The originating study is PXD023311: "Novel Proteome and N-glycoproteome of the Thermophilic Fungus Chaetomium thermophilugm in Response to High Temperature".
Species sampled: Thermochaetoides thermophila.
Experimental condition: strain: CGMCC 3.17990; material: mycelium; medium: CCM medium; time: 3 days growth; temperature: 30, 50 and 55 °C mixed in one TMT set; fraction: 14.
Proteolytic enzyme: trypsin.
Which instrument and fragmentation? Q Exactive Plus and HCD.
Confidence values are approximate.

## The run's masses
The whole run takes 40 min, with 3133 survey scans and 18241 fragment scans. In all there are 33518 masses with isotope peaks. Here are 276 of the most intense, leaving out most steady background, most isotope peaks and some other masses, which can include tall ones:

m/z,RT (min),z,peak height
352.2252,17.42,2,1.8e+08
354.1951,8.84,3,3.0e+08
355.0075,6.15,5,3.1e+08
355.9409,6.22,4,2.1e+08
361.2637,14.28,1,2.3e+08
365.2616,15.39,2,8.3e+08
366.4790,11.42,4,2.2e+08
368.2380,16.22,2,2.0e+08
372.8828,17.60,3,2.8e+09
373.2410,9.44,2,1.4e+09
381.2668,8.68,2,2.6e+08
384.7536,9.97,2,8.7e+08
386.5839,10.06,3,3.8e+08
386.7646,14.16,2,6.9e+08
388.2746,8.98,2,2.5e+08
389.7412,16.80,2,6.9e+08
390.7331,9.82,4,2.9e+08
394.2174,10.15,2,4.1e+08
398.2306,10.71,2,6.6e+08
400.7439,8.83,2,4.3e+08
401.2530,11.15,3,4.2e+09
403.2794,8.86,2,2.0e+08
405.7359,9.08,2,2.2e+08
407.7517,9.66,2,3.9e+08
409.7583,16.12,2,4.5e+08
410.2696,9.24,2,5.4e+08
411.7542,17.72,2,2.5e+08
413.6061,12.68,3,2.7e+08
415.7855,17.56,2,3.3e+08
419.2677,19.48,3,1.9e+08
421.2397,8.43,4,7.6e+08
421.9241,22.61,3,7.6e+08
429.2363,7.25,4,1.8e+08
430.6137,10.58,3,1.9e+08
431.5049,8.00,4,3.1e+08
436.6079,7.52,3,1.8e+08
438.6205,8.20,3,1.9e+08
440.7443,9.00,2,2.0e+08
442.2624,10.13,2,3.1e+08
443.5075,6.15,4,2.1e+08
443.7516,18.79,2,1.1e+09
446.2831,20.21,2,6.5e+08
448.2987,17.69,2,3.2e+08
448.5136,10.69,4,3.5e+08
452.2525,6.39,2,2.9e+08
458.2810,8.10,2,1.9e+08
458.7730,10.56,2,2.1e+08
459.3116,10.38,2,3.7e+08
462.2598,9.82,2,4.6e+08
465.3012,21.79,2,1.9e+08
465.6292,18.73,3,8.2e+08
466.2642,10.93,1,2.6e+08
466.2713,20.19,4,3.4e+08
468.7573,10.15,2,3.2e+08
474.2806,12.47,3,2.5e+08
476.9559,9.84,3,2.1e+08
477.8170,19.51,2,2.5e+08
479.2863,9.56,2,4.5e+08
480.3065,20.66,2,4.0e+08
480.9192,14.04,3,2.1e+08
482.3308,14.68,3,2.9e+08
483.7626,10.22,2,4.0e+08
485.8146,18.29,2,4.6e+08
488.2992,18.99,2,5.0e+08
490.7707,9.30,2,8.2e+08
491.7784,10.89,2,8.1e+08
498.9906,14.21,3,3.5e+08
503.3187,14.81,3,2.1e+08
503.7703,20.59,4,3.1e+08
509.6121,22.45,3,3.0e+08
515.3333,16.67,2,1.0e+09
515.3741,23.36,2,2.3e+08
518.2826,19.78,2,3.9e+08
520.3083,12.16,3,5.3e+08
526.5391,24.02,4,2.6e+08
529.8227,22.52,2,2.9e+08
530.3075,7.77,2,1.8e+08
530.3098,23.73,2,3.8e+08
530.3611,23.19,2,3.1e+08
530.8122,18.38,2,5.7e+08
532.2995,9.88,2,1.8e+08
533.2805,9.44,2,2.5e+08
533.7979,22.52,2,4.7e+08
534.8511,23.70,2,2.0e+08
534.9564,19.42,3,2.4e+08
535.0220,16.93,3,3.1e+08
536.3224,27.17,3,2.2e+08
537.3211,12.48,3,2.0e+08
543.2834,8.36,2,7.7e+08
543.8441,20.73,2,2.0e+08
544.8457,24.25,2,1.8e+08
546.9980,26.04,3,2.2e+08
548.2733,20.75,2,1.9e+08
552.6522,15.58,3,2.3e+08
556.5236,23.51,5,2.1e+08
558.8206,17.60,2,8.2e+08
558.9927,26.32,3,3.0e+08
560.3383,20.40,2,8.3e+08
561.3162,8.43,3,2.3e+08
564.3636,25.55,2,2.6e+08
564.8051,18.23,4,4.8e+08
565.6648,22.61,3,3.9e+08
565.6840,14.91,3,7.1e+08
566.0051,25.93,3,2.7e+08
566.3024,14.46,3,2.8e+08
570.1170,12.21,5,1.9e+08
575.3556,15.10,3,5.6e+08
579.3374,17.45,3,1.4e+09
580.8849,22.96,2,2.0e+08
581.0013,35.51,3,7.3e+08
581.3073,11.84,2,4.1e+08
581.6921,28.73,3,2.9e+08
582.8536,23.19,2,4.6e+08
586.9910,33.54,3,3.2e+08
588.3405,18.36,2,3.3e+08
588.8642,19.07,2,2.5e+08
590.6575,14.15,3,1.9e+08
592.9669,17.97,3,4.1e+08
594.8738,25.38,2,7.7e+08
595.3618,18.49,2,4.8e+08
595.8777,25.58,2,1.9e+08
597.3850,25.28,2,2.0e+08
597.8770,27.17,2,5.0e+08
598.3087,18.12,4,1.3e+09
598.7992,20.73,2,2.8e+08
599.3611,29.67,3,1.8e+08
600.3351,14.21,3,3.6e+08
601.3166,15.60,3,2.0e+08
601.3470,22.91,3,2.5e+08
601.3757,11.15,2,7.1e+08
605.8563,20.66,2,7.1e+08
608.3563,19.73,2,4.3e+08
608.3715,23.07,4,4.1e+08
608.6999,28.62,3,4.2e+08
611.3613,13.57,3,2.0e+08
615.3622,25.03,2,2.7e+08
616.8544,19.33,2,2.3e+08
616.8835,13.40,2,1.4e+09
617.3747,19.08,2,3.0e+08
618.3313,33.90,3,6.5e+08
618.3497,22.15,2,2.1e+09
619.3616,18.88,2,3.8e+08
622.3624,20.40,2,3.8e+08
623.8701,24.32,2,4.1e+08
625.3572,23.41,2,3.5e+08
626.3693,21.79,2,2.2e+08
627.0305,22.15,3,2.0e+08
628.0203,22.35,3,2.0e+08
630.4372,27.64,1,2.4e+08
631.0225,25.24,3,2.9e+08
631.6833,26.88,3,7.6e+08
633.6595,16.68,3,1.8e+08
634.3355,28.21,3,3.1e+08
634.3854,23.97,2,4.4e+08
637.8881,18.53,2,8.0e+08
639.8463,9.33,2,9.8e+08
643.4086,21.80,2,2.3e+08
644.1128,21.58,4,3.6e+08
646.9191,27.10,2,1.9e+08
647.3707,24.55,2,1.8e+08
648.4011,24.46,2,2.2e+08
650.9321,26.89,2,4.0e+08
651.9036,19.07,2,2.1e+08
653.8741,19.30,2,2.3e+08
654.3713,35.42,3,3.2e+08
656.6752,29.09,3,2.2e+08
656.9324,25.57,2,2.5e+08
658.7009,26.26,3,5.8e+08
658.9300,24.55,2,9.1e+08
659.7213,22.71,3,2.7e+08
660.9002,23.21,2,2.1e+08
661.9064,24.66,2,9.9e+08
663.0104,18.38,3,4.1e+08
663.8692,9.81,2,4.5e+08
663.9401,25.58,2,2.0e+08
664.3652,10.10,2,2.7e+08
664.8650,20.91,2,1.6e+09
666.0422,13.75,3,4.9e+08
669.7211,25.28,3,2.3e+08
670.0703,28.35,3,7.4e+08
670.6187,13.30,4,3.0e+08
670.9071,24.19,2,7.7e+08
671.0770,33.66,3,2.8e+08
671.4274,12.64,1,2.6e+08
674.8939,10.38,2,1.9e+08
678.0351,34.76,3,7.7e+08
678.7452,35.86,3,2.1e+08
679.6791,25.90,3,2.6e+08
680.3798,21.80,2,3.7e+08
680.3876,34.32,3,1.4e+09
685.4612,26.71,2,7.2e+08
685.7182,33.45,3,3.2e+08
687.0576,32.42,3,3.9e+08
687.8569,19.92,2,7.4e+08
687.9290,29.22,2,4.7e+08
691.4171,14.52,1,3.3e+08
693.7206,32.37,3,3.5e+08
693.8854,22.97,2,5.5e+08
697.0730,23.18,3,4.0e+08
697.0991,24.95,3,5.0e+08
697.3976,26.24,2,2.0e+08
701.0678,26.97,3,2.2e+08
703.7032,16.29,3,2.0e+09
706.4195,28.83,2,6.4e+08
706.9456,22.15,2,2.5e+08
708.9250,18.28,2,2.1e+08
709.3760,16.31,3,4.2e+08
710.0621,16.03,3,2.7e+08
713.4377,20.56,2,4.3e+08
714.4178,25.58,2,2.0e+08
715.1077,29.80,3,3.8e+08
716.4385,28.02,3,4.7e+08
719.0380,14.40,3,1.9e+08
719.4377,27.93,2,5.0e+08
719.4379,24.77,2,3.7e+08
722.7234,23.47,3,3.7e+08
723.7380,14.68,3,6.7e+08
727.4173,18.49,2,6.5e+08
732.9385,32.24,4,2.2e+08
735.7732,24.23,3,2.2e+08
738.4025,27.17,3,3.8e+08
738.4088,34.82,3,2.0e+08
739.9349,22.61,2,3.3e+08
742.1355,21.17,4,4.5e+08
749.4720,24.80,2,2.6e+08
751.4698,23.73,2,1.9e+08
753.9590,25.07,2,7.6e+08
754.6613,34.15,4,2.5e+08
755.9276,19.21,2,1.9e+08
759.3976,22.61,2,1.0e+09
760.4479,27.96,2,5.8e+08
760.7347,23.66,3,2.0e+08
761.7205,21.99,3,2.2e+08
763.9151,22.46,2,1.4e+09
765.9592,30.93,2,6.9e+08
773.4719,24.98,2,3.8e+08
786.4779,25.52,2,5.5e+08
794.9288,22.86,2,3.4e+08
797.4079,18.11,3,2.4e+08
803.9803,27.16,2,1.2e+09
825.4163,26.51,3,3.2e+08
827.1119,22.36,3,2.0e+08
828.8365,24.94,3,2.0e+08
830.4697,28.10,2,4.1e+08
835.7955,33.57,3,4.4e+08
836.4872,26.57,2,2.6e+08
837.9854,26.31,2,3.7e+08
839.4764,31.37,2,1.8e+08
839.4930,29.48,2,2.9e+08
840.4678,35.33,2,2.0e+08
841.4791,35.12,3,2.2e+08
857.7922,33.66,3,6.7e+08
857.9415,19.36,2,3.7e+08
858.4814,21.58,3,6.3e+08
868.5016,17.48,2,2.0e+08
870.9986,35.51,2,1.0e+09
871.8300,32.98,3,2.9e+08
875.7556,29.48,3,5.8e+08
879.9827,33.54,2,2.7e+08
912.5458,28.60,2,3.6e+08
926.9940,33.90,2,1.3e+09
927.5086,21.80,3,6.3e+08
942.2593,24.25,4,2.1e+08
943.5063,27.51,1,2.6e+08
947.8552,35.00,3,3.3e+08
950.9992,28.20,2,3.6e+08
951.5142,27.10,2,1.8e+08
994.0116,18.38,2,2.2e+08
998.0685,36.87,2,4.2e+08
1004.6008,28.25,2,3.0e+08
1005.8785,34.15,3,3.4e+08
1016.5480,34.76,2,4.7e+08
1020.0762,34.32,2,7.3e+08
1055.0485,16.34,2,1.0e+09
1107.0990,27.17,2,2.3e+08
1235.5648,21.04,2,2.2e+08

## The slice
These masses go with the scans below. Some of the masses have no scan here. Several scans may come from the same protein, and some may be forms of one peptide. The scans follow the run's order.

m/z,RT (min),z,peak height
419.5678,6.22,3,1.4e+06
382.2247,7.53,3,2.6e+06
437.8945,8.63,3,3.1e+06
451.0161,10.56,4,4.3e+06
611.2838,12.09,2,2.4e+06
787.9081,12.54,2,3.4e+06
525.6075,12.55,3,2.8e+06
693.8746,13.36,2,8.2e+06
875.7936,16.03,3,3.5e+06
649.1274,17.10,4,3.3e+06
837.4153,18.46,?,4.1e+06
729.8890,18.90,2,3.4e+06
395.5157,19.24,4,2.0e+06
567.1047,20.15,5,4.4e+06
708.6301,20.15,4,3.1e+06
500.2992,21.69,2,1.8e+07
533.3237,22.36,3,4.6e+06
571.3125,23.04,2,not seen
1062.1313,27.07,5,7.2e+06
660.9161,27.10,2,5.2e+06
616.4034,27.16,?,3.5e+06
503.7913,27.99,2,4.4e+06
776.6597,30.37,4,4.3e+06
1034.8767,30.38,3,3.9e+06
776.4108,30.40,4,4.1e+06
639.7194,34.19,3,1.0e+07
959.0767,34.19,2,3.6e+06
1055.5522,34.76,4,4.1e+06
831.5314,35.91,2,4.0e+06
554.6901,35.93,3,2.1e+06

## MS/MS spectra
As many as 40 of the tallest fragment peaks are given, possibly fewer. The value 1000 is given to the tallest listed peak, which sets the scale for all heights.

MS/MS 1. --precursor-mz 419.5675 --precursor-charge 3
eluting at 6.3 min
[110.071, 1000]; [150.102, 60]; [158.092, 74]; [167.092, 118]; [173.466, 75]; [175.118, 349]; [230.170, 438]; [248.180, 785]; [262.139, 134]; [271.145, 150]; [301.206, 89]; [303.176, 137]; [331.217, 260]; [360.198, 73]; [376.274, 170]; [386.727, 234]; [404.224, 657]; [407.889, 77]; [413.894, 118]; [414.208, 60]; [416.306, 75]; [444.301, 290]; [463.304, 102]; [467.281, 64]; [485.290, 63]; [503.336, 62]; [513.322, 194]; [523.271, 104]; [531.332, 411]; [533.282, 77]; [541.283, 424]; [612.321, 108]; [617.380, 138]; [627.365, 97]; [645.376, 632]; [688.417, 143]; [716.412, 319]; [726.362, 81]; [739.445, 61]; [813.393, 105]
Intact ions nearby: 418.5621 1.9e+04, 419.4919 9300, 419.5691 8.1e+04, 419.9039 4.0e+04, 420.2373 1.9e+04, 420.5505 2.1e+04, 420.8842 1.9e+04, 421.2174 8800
Peptide matches:
1. (+229.16)-TLSNAHTQR [firm]
From: Uncharacterized protein (CTHT_0002710, G0RZE8, Chaetomium thermophilum)
Identified fragments: {"imm H": 110.071, "y3": 404.224, "b4": 645.376, "whole tag": 230.170, "y4": 541.283, "b3": 531.332, "y1": 175.118, "b5": 716.412, "b2": 444.301, "b1": 331.217, "b3-H2O": 513.322, "y4^2": 271.145, "a5": 688.417, "a4": 617.380, "y2": 303.176, "y4-H2O^2": 262.139, "prec-NH3^3": 413.894, "y5": 612.321, "y7": 813.393, "y4-H2O": 523.271, "b4-H2O": 627.365, "y6": 726.362, "b8-NH3^2": 533.282, "a2": 416.306, "y1-NH3": 158.092, "a3": 503.336}

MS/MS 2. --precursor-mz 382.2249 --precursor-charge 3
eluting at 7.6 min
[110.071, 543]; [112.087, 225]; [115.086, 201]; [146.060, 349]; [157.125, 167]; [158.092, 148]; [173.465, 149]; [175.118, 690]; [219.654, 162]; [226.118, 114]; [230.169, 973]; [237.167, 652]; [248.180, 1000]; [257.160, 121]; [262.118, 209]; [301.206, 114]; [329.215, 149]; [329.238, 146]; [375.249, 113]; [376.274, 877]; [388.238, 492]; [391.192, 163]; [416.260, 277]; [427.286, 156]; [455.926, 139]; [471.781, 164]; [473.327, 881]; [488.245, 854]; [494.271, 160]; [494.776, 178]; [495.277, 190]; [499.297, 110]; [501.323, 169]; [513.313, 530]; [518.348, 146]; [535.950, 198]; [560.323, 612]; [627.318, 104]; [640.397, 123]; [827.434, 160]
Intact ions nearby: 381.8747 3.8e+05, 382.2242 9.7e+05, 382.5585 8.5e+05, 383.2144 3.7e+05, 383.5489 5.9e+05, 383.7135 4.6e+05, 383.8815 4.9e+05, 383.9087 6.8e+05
Peptide matches:
1. (+229.16)-ASLRPSER [firm]
From: DNA-directed RNA polymerase III subunit RPC6 (CTHT_0055360, G0SBZ7, Chaetomium thermophilum)
Identified fragments: {"whole tag": 230.169, "a3": 473.327, "y4": 488.245, "y1": 175.118, "b2": 388.238, "imm R-NH3": 112.087, "b3": 501.323, "y3": 391.192, "y7-NH3": 827.434, "b4^2": 329.215, "y1-NH3": 158.092, "b4-NH3": 640.397, "b1": 301.206, "y5-NH3": 627.318}

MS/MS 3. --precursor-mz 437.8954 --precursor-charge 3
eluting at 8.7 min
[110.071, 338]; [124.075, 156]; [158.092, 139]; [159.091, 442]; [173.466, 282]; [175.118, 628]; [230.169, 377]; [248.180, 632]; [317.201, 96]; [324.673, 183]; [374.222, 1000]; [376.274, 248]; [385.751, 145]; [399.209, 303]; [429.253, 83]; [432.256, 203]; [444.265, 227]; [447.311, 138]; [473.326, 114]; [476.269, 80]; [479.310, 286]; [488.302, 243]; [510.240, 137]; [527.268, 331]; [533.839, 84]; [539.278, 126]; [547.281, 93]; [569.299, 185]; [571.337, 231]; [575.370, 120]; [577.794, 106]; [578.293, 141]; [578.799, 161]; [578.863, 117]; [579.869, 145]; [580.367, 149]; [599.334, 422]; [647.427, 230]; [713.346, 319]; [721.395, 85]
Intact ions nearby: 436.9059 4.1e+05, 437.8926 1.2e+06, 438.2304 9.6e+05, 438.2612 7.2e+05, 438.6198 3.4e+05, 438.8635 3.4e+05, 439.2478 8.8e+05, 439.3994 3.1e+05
Peptide matches:
1. (+229.16)-SGPQWQSHR [good]
From: C2H2-type domain-containing protein (CTHT_0031440, G0S4L6, Chaetomium thermophilum)
Identified fragments: {"b2": 374.222, "y1": 175.118, "imm W": 159.091, "b4": 599.334, "whole tag": 230.169, "imm H": 110.071, "y4": 527.268, "y5": 713.346, "y3": 399.209, "a4": 571.337, "y1-NH3": 158.092, "y4-NH3": 510.240, "b1": 317.201}

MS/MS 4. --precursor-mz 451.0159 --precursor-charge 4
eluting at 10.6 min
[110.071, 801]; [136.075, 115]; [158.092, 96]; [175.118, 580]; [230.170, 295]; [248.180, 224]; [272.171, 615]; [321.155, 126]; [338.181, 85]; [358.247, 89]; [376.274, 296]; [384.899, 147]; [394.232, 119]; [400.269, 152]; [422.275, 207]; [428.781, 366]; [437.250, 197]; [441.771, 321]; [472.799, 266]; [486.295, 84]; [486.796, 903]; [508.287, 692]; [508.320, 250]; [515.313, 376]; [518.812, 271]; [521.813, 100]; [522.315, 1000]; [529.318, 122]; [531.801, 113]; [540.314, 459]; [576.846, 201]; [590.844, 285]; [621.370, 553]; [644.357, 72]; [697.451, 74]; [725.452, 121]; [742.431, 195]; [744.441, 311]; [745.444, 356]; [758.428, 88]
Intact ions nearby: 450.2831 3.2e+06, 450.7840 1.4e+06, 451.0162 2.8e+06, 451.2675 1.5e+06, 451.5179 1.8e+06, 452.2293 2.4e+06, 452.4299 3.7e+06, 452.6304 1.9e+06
Peptide matches:
1. (+229.16)-QK(+229.16)QEAHLAVYR [firm]
From: Uncharacterized protein (CTHT_0010220, G0S0J3, Chaetomium thermophilum)
Identified fragments: {"b5^2": 522.315, "b4^2": 486.796, "imm H": 110.071, "y4": 508.287, "y1": 175.118, "y5": 621.370, "whole tag": 230.170, "b6^2": 590.844, "b3^2": 422.275, "y3": 437.250, "y2-NH3": 321.155, "b6^3": 394.232, "imm Y": 136.075, "y1-NH3": 158.092, "b2^2": 358.247, "y6": 758.428, "y2": 338.181}

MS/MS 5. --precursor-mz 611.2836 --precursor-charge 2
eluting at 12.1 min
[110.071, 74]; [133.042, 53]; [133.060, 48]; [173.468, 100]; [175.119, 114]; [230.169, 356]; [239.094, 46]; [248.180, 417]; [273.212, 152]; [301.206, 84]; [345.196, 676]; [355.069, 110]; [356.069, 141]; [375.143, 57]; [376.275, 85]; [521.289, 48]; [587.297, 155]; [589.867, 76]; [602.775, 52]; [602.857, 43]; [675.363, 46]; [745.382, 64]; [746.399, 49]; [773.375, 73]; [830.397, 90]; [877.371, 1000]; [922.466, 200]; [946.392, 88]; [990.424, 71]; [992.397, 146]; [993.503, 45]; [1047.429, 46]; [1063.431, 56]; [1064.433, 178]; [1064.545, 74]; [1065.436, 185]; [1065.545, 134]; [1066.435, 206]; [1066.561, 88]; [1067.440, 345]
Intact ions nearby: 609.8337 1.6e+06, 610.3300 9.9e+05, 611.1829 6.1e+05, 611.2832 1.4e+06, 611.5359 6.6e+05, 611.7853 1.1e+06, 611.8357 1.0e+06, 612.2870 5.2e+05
Peptide matches:
1. (+229.16)-N(+0.98)GGQWGC(+57.02)GR [firm]
From: C2H2-type domain-containing protein (CTHT_0031440, G0S4L6, Chaetomium thermophilum)
Identified fragments: {"y8": 877.371, "b1": 345.196, "whole tag": 230.169, "b4": 587.297, "y1": 175.119, "b6": 830.397, "b5": 773.375, "b7": 990.424, "a5": 745.382, "y3-NH3": 375.143, "imm C(cam)": 133.042, "prec-NH3^2": 602.775}

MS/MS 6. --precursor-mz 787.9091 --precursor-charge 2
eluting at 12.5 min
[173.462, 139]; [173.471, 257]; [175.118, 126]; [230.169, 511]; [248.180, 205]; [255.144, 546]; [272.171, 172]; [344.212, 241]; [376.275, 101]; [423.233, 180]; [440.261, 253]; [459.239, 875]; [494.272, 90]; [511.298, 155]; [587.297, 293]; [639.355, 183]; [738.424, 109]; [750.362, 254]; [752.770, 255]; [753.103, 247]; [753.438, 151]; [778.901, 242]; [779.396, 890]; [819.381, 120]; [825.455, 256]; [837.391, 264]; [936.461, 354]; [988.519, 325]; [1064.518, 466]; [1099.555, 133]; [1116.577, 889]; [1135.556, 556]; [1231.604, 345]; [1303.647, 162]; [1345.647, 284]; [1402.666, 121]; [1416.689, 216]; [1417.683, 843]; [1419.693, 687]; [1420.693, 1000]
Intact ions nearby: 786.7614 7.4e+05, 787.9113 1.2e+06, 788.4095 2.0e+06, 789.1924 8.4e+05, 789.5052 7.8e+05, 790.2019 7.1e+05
Peptide matches:
1. (+229.16)-NDQYSVQAPAPR [firm]
From: Uncharacterized protein (CTHT_0010220, G0S0J3, Chaetomium thermophilum)
Identified fragments: {"prec-NH3^2": 779.396, "y10": 1116.577, "b2": 459.239, "b8": 1135.556, "y2-NH3": 255.144, "whole tag": 230.169, "b7": 1064.518, "b6": 936.461, "y11": 1231.604, "y9": 988.519, "b3": 587.297, "b5": 837.391, "y8": 825.455, "b4": 750.362, "y4": 440.261, "prec-H2O^2": 778.901, "b1": 344.212, "y6": 639.355, "y4-NH3": 423.233, "y2": 272.171, "b10": 1303.647, "y5": 511.298, "y10-NH3": 1099.555, "y1": 175.118, "b5-H2O": 819.381, "y7": 738.424, "y5-NH3": 494.272}

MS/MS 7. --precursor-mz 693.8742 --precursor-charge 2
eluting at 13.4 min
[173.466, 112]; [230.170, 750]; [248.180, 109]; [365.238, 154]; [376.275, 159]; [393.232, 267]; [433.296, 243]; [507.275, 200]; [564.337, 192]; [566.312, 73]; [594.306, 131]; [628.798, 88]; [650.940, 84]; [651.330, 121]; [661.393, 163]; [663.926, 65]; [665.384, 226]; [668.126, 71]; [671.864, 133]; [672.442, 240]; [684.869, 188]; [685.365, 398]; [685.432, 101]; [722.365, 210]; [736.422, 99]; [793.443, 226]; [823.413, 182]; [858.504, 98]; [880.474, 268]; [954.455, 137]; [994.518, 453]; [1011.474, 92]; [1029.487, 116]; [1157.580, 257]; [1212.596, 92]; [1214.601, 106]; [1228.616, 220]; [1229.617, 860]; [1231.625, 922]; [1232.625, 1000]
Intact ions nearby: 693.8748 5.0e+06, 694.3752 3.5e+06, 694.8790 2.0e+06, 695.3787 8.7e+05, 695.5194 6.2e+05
Peptide matches:
1. (+229.16)-YNSGATMGK(+229.16) [firm]
From: Amine oxidase domain-containing protein (CTHT_0057670, G0SCL6, Chaetomium thermophilum)
Identified fragments: {"whole tag": 230.170, "y8": 994.518, "prec-NH3^2": 685.365, "y7": 880.474, "b1": 393.232, "y2": 433.296, "y6": 793.443, "y4": 665.384, "b5": 722.365, "b2": 507.275, "y3": 564.337, "prec-H2O^2": 684.869, "b6": 823.413, "y1": 376.275, "a1": 365.238, "b7": 954.455, "b3": 594.306, "b4": 651.330, "y5": 736.422, "b8": 1011.474, "a3": 566.312}

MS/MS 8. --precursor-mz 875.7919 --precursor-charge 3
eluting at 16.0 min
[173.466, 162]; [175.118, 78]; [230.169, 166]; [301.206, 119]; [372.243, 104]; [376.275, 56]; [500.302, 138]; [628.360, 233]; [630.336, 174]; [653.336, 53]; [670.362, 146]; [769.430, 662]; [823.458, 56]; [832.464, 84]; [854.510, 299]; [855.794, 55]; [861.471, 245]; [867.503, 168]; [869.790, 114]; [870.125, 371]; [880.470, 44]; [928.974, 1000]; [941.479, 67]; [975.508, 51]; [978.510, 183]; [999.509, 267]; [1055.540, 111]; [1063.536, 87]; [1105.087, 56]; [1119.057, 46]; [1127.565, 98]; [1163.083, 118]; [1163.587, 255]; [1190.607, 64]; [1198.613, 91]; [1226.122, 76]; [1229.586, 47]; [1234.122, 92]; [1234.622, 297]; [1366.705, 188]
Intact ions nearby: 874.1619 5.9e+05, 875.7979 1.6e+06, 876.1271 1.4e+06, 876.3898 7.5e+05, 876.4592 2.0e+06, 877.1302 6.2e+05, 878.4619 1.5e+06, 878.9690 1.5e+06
Peptide matches:
1. (+229.16)-AAQQPSYQRPGSAIGDVPGVGNAR [firm]
From: Uncharacterized protein (CTHT_0010220, G0S0J3, Chaetomium thermophilum)
Identified fragments: {"b16^2": 928.974, "y8": 769.430, "prec-NH3^3": 870.125, "y20^2": 999.509, "y23^2 iso1": 1163.587, "b4": 628.360, "y15": 1366.705, "b17^2": 978.510, "b9^2": 630.336, "whole tag": 230.169, "y7": 670.362, "b3": 500.302, "b1": 301.206, "y23^2": 1163.083, "prec-H2O^3": 869.790, "b19^2": 1055.540, "b2": 372.243, "y22^2": 1127.565, "y21^2": 1063.536, "y1": 175.118, "b23^2": 1226.122, "y10": 941.479, "b22^2": 1190.607, "b20^2": 1105.087, "y7-NH3": 653.336, "b7": 975.508, "y22-NH3^2": 1119.057}

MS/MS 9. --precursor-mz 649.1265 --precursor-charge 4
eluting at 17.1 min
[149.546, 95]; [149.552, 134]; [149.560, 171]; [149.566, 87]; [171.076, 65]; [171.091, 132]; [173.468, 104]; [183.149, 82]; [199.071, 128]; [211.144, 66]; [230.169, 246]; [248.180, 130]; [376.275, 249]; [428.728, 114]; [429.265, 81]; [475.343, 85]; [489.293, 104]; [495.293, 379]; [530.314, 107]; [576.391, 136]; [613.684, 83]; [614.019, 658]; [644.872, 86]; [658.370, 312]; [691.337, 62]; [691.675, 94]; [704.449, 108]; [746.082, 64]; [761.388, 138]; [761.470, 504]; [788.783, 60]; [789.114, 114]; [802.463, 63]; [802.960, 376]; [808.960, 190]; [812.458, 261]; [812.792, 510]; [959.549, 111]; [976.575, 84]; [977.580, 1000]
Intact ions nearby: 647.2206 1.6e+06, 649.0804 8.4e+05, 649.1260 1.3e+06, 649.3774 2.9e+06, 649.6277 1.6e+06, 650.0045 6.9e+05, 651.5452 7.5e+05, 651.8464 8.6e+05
Peptide matches: unknown

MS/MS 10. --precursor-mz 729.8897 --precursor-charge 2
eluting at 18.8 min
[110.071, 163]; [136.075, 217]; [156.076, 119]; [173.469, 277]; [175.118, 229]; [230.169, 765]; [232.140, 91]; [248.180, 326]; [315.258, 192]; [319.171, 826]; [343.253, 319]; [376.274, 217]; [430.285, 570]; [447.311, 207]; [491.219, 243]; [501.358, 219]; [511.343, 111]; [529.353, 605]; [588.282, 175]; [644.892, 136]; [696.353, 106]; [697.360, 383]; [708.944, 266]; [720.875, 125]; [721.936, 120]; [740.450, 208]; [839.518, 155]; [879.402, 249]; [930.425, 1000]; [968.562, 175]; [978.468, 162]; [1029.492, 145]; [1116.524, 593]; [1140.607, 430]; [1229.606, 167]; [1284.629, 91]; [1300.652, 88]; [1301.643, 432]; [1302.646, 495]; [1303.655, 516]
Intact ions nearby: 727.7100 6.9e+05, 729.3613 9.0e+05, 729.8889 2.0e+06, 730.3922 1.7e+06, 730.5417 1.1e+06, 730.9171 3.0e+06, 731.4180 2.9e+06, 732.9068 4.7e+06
Peptide matches:
1. (+229.16)-LSVPNVEGDSGR [firm]
From: Actin interacting protein 3 C-terminal domain-containing protein (CTHT_0015710, G0S222, Chaetomium thermophilum)
Identified fragments: {"y9": 930.425, "y3": 319.171, "whole tag": 230.169, "b3": 529.353, "y11": 1116.524, "b2": 430.285, "b9": 1140.607, "b1": 343.253, "y5": 491.219, "y1": 175.118, "a3": 501.358, "b5": 740.450, "a1": 315.258, "b7": 968.562, "b6": 839.518, "y10": 1029.492, "b3-H2O": 511.343, "y2": 232.140}

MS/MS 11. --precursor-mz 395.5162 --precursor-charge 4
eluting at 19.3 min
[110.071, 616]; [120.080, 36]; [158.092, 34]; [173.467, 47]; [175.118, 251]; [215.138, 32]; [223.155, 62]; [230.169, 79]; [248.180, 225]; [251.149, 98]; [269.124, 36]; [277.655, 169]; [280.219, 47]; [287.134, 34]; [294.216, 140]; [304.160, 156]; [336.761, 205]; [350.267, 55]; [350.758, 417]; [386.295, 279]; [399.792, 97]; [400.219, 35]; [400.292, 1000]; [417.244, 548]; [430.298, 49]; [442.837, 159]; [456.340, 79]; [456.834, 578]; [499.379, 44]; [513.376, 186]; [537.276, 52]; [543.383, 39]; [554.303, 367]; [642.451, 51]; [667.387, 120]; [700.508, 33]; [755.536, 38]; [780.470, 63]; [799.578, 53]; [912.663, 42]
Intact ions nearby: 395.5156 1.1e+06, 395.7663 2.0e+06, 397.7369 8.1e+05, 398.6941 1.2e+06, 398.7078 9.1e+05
Peptide matches:
1. (+229.16)-K(+229.16)IVILHLER [firm]
From: RRM domain-containing protein (CTHT_0026230, G0S6C1, Chaetomium thermophilum)
Identified fragments: {"b3^2": 400.292, "imm H": 110.071, "b4^2": 456.834, "y3": 417.244, "b2^2": 350.758, "y4": 554.303, "y1": 175.118, "b5^2": 513.376, "y4^2": 277.655, "y2": 304.160, "b1^2": 294.216, "y5": 667.387, "LH internal": 251.149, "whole tag": 230.169, "y6": 780.470, "LH-CO internal": 223.155, "b3": 799.578, "y4-NH3": 537.276, "b4": 912.663, "y3-NH3": 400.219, "y2-NH3": 287.134, "y1-NH3": 158.092, "b2": 700.508}

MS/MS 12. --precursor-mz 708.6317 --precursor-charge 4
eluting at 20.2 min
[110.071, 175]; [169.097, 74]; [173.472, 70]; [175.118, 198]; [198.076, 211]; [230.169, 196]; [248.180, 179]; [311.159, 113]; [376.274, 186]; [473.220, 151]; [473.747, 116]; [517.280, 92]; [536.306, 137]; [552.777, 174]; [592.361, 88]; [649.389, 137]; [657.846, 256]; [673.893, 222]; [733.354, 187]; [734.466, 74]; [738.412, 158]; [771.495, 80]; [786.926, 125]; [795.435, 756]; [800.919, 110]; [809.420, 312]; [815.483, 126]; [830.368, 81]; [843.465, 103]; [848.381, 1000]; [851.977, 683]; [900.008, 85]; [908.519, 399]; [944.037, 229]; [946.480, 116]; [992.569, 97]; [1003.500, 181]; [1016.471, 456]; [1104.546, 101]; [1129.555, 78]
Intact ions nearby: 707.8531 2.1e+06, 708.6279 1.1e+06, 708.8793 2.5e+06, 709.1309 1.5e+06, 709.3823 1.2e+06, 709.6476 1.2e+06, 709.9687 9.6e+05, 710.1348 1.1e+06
Peptide matches:
1. (+229.16)-GETTDDPALLNEYGHVRPVLIHR [firm]
From: threonine--tRNA ligase (CTHT_0060580, G0SF27, Chaetomium thermophilum)
Identified fragments: {"b6": 848.381, "y13^2": 795.435, "y14^2": 851.977, "b8": 1016.471, "y15^2": 908.519, "y16^2": 944.037, "y11^2": 673.893, "y1": 175.118, "whole tag": 230.169, "b5": 733.354, "imm H": 110.071, "y12^2": 738.412, "y13-NH3^2": 786.926, "y14-NH3^2": 843.465, "y17^2": 992.569, "b3": 517.280, "y10^2": 592.361, "y15-NH3^2": 900.008, "b6-H2O": 830.368, "b9": 1129.555, "y6": 734.466, "PA internal": 169.097}

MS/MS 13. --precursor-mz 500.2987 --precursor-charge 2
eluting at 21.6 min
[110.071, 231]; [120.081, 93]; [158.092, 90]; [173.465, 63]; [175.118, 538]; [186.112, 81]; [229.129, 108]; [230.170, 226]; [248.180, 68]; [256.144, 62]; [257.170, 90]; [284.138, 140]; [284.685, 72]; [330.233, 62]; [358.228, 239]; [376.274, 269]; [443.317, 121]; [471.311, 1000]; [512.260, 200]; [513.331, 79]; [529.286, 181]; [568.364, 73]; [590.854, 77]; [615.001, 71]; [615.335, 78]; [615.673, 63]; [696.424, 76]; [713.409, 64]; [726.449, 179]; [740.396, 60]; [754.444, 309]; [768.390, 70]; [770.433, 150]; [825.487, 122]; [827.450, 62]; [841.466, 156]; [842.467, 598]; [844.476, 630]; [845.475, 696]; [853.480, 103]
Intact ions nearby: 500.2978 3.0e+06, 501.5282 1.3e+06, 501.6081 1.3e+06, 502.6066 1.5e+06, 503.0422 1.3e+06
Peptide matches:
1. (+229.16)-GALPWAR [firm]
From: Large ribosomal subunit protein uL30m (CTHT_0015940, G0S245, Chaetomium thermophilum)
Identified fragments: {"b3": 471.311, "y1": 175.118, "b5": 754.444, "b2": 358.228, "whole tag": 230.170, "y4-NH3": 512.260, "y4": 529.286, "a5": 726.449, "PW internal": 284.138, "b6": 825.487, "a3": 443.317, "y2-NH3": 229.129, "y1-NH3": 158.092, "b4": 568.364, "y6": 713.409, "a2": 330.233, "PW-CO internal": 256.144}

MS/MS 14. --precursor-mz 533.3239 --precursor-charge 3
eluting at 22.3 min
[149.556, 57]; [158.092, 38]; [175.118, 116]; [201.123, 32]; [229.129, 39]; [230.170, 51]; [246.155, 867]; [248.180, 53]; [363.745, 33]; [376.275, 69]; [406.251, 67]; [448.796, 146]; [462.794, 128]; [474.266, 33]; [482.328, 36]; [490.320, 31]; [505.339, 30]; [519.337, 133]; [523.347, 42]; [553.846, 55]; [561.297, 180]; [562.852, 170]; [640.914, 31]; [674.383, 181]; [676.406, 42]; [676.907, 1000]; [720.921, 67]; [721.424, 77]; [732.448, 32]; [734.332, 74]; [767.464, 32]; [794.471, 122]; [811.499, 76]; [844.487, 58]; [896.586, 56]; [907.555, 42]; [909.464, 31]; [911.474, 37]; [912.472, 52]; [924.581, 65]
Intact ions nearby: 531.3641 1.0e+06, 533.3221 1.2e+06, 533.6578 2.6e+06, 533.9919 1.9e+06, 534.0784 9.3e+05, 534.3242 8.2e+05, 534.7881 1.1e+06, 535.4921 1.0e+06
Peptide matches:
1. (+229.16)-RLPSAGILSLDAR [firm]
From: Protein phosphatase methylesterase 1 (CTHT_0053880, G0SBK3, Chaetomium thermophilum)
Identified fragments: {"b11^2": 676.907, "y2": 246.155, "y6": 674.383, "y5": 561.297, "b9^2": 562.852, "b8^2": 519.337, "b7^2": 462.794, "b6-NH3": 794.471, "y1": 175.118, "b6": 811.499, "b6^2": 406.251, "b7": 924.581, "y8": 844.487, "a7": 896.586, "b9-H2O^2": 553.846, "whole tag": 230.170, "b7-NH3": 907.555, "y2-NH3": 229.129, "y1-NH3": 158.092, "b2-NH3": 482.328, "y4": 474.266, "LS internal": 201.123}

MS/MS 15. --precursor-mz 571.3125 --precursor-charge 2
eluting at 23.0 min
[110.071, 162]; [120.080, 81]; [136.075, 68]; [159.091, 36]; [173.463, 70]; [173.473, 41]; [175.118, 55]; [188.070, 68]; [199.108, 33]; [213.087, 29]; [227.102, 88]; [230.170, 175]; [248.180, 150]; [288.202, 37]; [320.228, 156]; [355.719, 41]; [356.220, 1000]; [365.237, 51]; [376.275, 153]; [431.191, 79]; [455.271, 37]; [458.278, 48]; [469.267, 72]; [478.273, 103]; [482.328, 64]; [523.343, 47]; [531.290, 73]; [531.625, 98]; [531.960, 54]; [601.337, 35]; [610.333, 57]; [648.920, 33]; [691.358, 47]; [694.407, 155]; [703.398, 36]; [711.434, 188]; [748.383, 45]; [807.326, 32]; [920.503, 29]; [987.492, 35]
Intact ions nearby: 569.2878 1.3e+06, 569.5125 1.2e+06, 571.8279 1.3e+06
Peptide matches: unidentified

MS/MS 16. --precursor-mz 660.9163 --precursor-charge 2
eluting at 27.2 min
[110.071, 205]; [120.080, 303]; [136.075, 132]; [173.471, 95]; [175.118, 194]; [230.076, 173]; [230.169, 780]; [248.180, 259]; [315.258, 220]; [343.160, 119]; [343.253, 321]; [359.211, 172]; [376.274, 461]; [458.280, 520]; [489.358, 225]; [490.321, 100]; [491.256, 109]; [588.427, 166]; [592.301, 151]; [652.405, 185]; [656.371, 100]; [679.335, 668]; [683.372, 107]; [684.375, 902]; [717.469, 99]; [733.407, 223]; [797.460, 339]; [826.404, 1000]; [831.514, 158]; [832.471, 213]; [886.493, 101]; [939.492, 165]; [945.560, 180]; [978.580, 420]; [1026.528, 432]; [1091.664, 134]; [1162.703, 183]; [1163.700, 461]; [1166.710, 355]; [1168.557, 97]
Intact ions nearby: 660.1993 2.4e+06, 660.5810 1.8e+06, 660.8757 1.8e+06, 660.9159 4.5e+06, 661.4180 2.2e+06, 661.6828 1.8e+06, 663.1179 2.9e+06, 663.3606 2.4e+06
Peptide matches:
1. (+229.16)-IFNEVIK(+229.16) [fair]
2. (+229.16)-IFNEVLK(+229.16) [speculative]
From: UDP-glucose-glycoprotein glucosyltransferase-like protein (CTHT_0048990, G0SB58, Chaetomium thermophilum)
Identified fragments, taking the likeliest candidate: {"whole tag": 230.169, "y1": 376.274, "y6": 978.580, "b1": 343.253, "imm F": 120.080, "y2": 489.358, "b4": 733.407, "a1": 315.258, "b5": 832.471, "prec-NH3^2": 652.405, "b6": 945.560, "y3": 588.427, "y5": 831.514, "NEV internal": 343.160, "b2": 490.321, "y4": 717.469}

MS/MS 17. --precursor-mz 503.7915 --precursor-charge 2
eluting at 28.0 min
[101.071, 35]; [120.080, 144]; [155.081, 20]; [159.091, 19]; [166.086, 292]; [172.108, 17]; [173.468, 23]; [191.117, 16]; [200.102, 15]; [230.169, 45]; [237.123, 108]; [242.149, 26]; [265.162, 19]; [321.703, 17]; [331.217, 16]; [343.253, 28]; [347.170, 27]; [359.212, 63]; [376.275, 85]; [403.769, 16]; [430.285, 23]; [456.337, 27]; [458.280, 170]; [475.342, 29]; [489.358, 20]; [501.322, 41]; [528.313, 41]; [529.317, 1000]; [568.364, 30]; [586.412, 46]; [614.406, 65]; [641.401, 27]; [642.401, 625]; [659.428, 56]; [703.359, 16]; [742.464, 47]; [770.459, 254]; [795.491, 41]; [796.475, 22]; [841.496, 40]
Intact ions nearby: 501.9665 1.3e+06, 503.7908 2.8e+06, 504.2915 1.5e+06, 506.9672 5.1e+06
Peptide matches:
1. (+229.16)-EVAIQAF [good]
From: Short-chain dehydrogenase/reductase-like protein (CTHT_0004550, G0RXW7, Chaetomium thermophilum)
Identified fragments: {"b3": 529.317, "b4": 642.401, "y1": 166.086, "b5": 770.459, "b2": 458.280, "imm F": 120.080, "y2": 237.123, "a4": 614.406, "b1": 359.212, "a5": 742.464, "whole tag": 230.169, "a3": 501.322, "b6": 841.496, "imm Q": 101.071, "y3-H2O": 347.170, "IQ internal": 242.149, "a2": 430.285, "QA-CO internal": 172.108, "a1": 331.217, "QA internal": 200.102}

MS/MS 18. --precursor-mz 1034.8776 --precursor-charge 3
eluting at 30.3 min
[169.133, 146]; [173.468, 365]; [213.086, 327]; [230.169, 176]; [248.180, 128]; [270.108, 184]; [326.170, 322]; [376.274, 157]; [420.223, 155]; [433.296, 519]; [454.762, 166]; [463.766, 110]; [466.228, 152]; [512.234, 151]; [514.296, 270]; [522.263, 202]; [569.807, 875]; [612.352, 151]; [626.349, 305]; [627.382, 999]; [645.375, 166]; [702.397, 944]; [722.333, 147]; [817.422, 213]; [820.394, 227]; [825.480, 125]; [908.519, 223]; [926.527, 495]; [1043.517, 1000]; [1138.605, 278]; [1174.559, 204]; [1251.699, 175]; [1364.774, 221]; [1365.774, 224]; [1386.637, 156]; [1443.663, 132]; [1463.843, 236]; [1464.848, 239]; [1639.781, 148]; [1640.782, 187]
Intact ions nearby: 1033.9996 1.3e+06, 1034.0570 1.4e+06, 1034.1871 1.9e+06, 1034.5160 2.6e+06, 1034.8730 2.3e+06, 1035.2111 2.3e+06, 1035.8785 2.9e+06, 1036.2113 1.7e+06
Peptide matches:
1. (+229.16)-HFLPTTPDLLVPVGPDMPEDGPDGK(+229.16) [firm]
From: Dephospho-CoA kinase-like protein (CTHT_0024520, G0S5E5, Chaetomium thermophilum)
Identified fragments: {"y8": 1043.517, "b3": 627.382, "y5": 702.397, "b8^2": 569.807, "y2": 433.296, "b6": 926.527, "PD internal": 213.086, "PDL internal": 326.170, "b9^2": 626.349, "b8": 1138.605, "b2": 514.296, "b11 iso1": 1464.848, "b11": 1463.843, "y14^2": 820.394, "b10 iso1": 1365.774, "b6-H2O": 908.519, "b10": 1364.774, "y6": 817.422, "y9": 1174.559, "y8^2": 522.263, "y14 iso1": 1640.782, "GPD internal": 270.108, "whole tag": 230.169, "b9": 1251.699, "b6-H2O^2": 454.762, "y4": 645.375, "y1": 376.274, "y11": 1386.637, "PVGPD internal": 466.228, "PTTPD internal": 512.234, "y14": 1639.781, "y12^2": 722.333, "y12": 1443.663, "b5": 825.480, "b6^2": 463.766}

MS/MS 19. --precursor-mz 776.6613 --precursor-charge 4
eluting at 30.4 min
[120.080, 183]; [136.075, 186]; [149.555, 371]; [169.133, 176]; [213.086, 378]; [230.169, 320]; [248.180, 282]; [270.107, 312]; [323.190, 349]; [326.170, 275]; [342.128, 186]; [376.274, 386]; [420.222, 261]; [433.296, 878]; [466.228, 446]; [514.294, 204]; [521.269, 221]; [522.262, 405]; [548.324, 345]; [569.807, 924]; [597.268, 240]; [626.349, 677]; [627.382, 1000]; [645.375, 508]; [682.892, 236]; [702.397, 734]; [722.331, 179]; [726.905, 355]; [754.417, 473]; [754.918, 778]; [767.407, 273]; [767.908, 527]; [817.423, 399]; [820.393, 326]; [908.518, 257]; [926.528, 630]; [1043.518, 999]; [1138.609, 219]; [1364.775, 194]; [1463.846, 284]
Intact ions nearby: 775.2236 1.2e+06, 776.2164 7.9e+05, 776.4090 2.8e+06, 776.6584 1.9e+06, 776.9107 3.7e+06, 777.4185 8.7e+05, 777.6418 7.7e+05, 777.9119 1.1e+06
Peptide matches:
1. (+229.16)-HFLPTTPDLLVPVGPDMPEDGPDGK(+229.16) via the M+1 peak [firm]
From: Dephospho-CoA kinase-like protein (CTHT_0024520, G0S5E5, Chaetomium thermophilum)
Identified fragments: {"b3": 627.382, "y8": 1043.518, "b8^2": 569.807, "y2": 433.296, "y5": 702.397, "b9^2": 626.349, "b6": 926.528, "y4": 645.375, "PVGPD internal": 466.228, "y8^2": 522.262, "y6": 817.423, "y1": 376.274, "PD internal": 213.086, "y4^2": 323.190, "y3": 548.324, "y14^2": 820.393, "whole tag": 230.169, "GPD internal": 270.107, "b11": 1463.846, "PDL internal": 326.170, "b6-H2O": 908.518, "PVGPDM internal": 597.268, "b10^2": 682.892, "b8": 1138.609, "b2": 514.294, "b10": 1364.775, "PED internal": 342.128, "imm F": 120.080, "y12^2": 722.331}

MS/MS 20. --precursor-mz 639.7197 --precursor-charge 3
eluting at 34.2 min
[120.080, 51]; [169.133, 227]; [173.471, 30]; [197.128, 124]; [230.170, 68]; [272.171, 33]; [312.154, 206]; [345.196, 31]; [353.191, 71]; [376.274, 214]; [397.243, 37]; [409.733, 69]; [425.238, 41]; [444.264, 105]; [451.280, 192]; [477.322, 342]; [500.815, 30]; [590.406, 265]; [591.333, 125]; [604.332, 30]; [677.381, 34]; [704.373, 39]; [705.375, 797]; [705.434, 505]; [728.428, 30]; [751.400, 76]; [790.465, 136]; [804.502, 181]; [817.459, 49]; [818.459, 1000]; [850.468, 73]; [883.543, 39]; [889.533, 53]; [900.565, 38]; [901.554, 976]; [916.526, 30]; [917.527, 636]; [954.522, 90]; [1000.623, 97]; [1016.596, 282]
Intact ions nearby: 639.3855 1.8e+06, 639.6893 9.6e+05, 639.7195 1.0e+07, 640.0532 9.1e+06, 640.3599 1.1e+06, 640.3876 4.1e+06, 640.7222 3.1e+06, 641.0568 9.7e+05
Peptide matches:
1. (+229.16)-DVFNLVVPVDLTK(+229.16) [firm]
From: UDP-glucose-glycoprotein glucosyltransferase-like protein (CTHT_0048990, G0SB58, Chaetomium thermophilum)
Identified fragments: {"b5": 818.459, "y6": 901.554, "b4": 705.375, "b6": 917.527, "y4": 705.434, "y2": 477.322, "b7": 1016.596, "y3": 590.406, "VP-CO internal": 169.133, "y1": 376.274, "PVD internal": 312.154, "y6^2": 451.280, "y5": 804.502, "a5": 790.465, "b3": 591.333, "VP internal": 197.128, "b2": 444.264, "y7": 1000.623, "whole tag": 230.170, "a6": 889.533, "imm F": 120.080, "PVDL internal": 425.238, "y6-H2O": 883.543, "a4": 677.381, "b1": 345.196, "y7^2": 500.815}

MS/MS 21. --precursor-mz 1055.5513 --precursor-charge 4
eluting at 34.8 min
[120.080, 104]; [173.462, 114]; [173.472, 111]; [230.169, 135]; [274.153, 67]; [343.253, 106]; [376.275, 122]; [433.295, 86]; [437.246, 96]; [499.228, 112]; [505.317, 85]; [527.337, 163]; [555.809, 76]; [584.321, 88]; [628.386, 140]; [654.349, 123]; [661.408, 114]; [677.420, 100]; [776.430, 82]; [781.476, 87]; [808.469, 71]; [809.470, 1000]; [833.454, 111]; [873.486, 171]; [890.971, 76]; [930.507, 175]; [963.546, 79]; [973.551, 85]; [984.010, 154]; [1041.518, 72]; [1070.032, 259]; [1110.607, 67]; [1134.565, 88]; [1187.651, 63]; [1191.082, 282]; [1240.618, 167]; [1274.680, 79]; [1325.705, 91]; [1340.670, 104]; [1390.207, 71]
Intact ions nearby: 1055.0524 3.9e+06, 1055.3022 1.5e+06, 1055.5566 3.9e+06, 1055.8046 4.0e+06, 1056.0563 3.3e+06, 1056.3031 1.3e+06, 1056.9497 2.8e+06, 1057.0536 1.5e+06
Peptide matches:
1. (+229.16)-LPSPGQPGFGSALVSLVNQGDWDC(+57.02)EINK(+229.16)DMLGK(+229.16) via the M+2 peak [firm]
From: Phosphomevalonate kinase (CTHT_0031080, G0S485, Chaetomium thermophilum)
Identified fragments: {"b6": 809.470, "y16^2": 1191.082, "y14^2": 1070.032, "y17^2": 1240.618, "b3": 527.337, "y12^2": 984.010, "whole tag": 230.169, "y1": 376.275, "y10^2": 833.454, "b1": 343.253, "y19^2": 1340.670, "imm F": 120.080, "y4": 677.420, "b12": 1325.705, "a6": 781.476, "y2": 433.295, "b8": 963.546, "y11^2": 890.971, "y13^2": 1041.518, "y20^2": 1390.207, "b9": 1110.607}

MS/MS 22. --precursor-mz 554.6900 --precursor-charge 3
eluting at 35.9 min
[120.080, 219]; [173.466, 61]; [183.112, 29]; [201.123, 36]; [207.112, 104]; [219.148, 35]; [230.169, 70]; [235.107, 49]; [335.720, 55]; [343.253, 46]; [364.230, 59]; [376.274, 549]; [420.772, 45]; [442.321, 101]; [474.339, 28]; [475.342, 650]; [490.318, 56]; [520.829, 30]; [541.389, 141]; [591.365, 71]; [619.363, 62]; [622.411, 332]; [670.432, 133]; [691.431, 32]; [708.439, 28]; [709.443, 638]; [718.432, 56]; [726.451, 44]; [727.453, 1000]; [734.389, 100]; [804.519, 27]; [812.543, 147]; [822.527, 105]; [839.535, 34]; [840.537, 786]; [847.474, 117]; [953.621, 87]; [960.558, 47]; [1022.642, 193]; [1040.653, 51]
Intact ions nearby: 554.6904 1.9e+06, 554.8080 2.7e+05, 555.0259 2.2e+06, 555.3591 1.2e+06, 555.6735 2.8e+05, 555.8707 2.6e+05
Peptide matches:
1. (+229.16)-IVVEGLLSFVK(+229.16) [firm]
From: UDP-glucose-glycoprotein glucosyltransferase-like protein (CTHT_0048990, G0SB58, Chaetomium thermophilum)
Identified fragments: {"b5": 727.453, "b6": 840.537, "y2": 475.342, "y4": 709.443, "y1": 376.274, "y3": 622.411, "imm F": 120.080, "b8-H2O": 1022.642, "a6": 812.543, "b3": 541.389, "b4": 670.432, "y5": 822.527, "SF-CO internal": 207.112, "b2": 442.321, "b7": 953.621, "whole tag": 230.169, "b8": 1040.653, "SF internal": 235.107, "b1": 343.253, "LS internal": 201.123, "y4-H2O": 691.431, "LS-H2O internal": 183.112, "y5-H2O": 804.519}

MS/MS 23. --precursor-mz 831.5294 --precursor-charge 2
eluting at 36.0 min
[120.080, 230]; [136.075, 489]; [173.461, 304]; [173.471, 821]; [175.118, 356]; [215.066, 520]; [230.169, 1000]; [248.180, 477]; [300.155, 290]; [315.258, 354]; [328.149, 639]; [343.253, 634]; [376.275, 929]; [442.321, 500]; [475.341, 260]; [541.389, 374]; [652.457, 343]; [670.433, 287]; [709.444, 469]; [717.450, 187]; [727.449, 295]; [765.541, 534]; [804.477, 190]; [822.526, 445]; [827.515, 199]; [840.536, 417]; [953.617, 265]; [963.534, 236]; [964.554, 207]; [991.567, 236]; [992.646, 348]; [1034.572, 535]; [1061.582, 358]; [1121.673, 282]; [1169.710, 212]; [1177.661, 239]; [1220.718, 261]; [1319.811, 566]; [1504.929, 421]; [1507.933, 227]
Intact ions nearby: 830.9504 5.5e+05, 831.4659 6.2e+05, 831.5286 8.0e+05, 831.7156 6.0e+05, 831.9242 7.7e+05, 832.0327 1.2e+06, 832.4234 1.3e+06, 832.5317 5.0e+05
The same neutral mass as scan 22, in a different charge state and at about the same time. The peaks in common include scan 22's b4, b5, b6, b7, y1, y2, y4 and y5.
Peptide matches:
1. (+229.16)-IVVEGLLSFVK(+229.16) [firm]
From: UDP-glucose-glycoprotein glucosyltransferase-like protein (CTHT_0048990, G0SB58, Chaetomium thermophilum)
Identified fragments: {"whole tag": 230.169, "y1": 376.275, "b1": 343.253, "y10": 1319.811, "b2": 442.321, "y4": 709.444, "y5": 822.526, "b6": 840.536, "b3": 541.389, "a1": 315.258, "b5": 727.449, "EGL internal": 300.155, "b4": 670.433, "y8": 1121.673, "b7": 953.617, "y2": 475.341, "imm F": 120.080, "b9-H2O": 1169.710}

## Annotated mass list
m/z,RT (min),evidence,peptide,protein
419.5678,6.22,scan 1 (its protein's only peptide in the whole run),(+229.16)-TLSNAHTQR,Uncharacterized protein (G0RZE8) (rests on one peptide)
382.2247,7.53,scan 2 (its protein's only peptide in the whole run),(+229.16)-ASLRPSER,DNA-directed RNA polymerase III subunit RPC6 (G0SBZ7) (rests on one peptide)
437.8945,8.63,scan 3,(+229.16)-SGPQWQSHR,C2H2-type domain-containing protein (G0S4L6)
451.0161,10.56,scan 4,(+229.16)-QK(+229.16)QEAHLAVYR,Uncharacterized protein (G0S0J3)
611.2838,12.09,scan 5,(+229.16)-N(+0.98)GGQWGC(+57.02)GR,C2H2-type domain-containing protein (G0S4L6)
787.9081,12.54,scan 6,(+229.16)-NDQYSVQAPAPR,Uncharacterized protein (G0S0J3)
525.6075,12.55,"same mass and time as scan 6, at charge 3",(+229.16)-NDQYSVQAPAPR,Uncharacterized protein (G0S0J3)
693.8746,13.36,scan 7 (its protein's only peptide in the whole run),(+229.16)-YNSGATMGK(+229.16),Amine oxidase domain-containing protein (G0SCL6) (rests on one peptide)
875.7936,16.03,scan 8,(+229.16)-AAQQPSYQRPGSAIGDVPGVGNAR,Uncharacterized protein (G0S0J3)
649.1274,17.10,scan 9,unlabelled,-
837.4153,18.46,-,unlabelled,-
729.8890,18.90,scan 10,(+229.16)-LSVPNVEGDSGR,Actin interacting protein 3 C-terminal domain-containing protein (G0S222)
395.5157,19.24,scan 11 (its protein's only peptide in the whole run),(+229.16)-K(+229.16)IVILHLER,RRM domain-containing protein (G0S6C1) (rests on one peptide)
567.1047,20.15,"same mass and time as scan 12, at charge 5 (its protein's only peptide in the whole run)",(+229.16)-GETTDDPALLNEYGHVRPVLIHR,threonine--tRNA ligase (G0SF27) (rests on one peptide)
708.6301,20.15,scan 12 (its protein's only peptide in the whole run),(+229.16)-GETTDDPALLNEYGHVRPVLIHR,threonine--tRNA ligase (G0SF27) (rests on one peptide)
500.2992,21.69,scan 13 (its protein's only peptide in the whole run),(+229.16)-GALPWAR,Large ribosomal subunit protein uL30m (G0S245) (rests on one peptide)
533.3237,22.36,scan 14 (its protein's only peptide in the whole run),(+229.16)-RLPSAGILSLDAR,Protein phosphatase methylesterase 1 (G0SBK3) (rests on one peptide)
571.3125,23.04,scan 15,unlabelled,-
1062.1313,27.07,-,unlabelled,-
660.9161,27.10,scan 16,(+229.16)-IFNEVIK(+229.16) (I or L uncertain),UDP-glucose-glycoprotein glucosyltransferase-like protein (G0SB58)
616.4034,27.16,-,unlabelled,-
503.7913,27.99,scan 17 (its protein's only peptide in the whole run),(+229.16)-EVAIQAF,Short-chain dehydrogenase/reductase-like protein (G0RXW7) (rests on one peptide)
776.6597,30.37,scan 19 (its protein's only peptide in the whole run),(+229.16)-HFLPTTPDLLVPVGPDMPEDGPDGK(+229.16) via the M+1 peak,Dephospho-CoA kinase-like protein (G0S5E5) (rests on one peptide)
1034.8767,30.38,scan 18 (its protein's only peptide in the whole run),(+229.16)-HFLPTTPDLLVPVGPDMPEDGPDGK(+229.16),Dephospho-CoA kinase-like protein (G0S5E5) (rests on one peptide)
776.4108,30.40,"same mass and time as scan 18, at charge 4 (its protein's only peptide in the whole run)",(+229.16)-HFLPTTPDLLVPVGPDMPEDGPDGK(+229.16),Dephospho-CoA kinase-like protein (G0S5E5) (rests on one peptide)
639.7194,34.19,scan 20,(+229.16)-DVFNLVVPVDLTK(+229.16),UDP-glucose-glycoprotein glucosyltransferase-like protein (G0SB58)
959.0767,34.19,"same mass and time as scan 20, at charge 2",(+229.16)-DVFNLVVPVDLTK(+229.16),UDP-glucose-glycoprotein glucosyltransferase-like protein (G0SB58)
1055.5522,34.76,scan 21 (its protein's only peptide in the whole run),(+229.16)-LPSPGQPGFGSALVSLVNQGDWDC(+57.02)EINK(+229.16)DMLGK(+229.16) via the M+2 peak,Phosphomevalonate kinase (G0S485) (rests on one peptide)
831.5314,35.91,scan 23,(+229.16)-IVVEGLLSFVK(+229.16),UDP-glucose-glycoprotein glucosyltransferase-like protein (G0SB58)
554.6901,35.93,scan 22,(+229.16)-IVVEGLLSFVK(+229.16),UDP-glucose-glycoprotein glucosyltransferase-like protein (G0SB58)

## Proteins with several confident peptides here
- Scans 3 and 5: 2 peptides of C2H2-type domain-containing protein (CTHT_0031440, G0S4L6, Chaetomium thermophilum). These scans cover residues 427-435 and 748-756 of its 918 residues.
- Scans 4, 6 and 8: 3 peptides of Uncharacterized protein (CTHT_0010220, G0S0J3, Chaetomium thermophilum). These scans cover residues 225-236, 463-473 and 553-576 of its 882 residues.
- Scans 16, 20, 22 and 23: 3 peptides of UDP-glucose-glycoprotein glucosyltransferase-like protein (CTHT_0048990, G0SB58, Chaetomium thermophilum). These scans cover residues 464-476, 482-492 and 549-555 of its 1509 residues.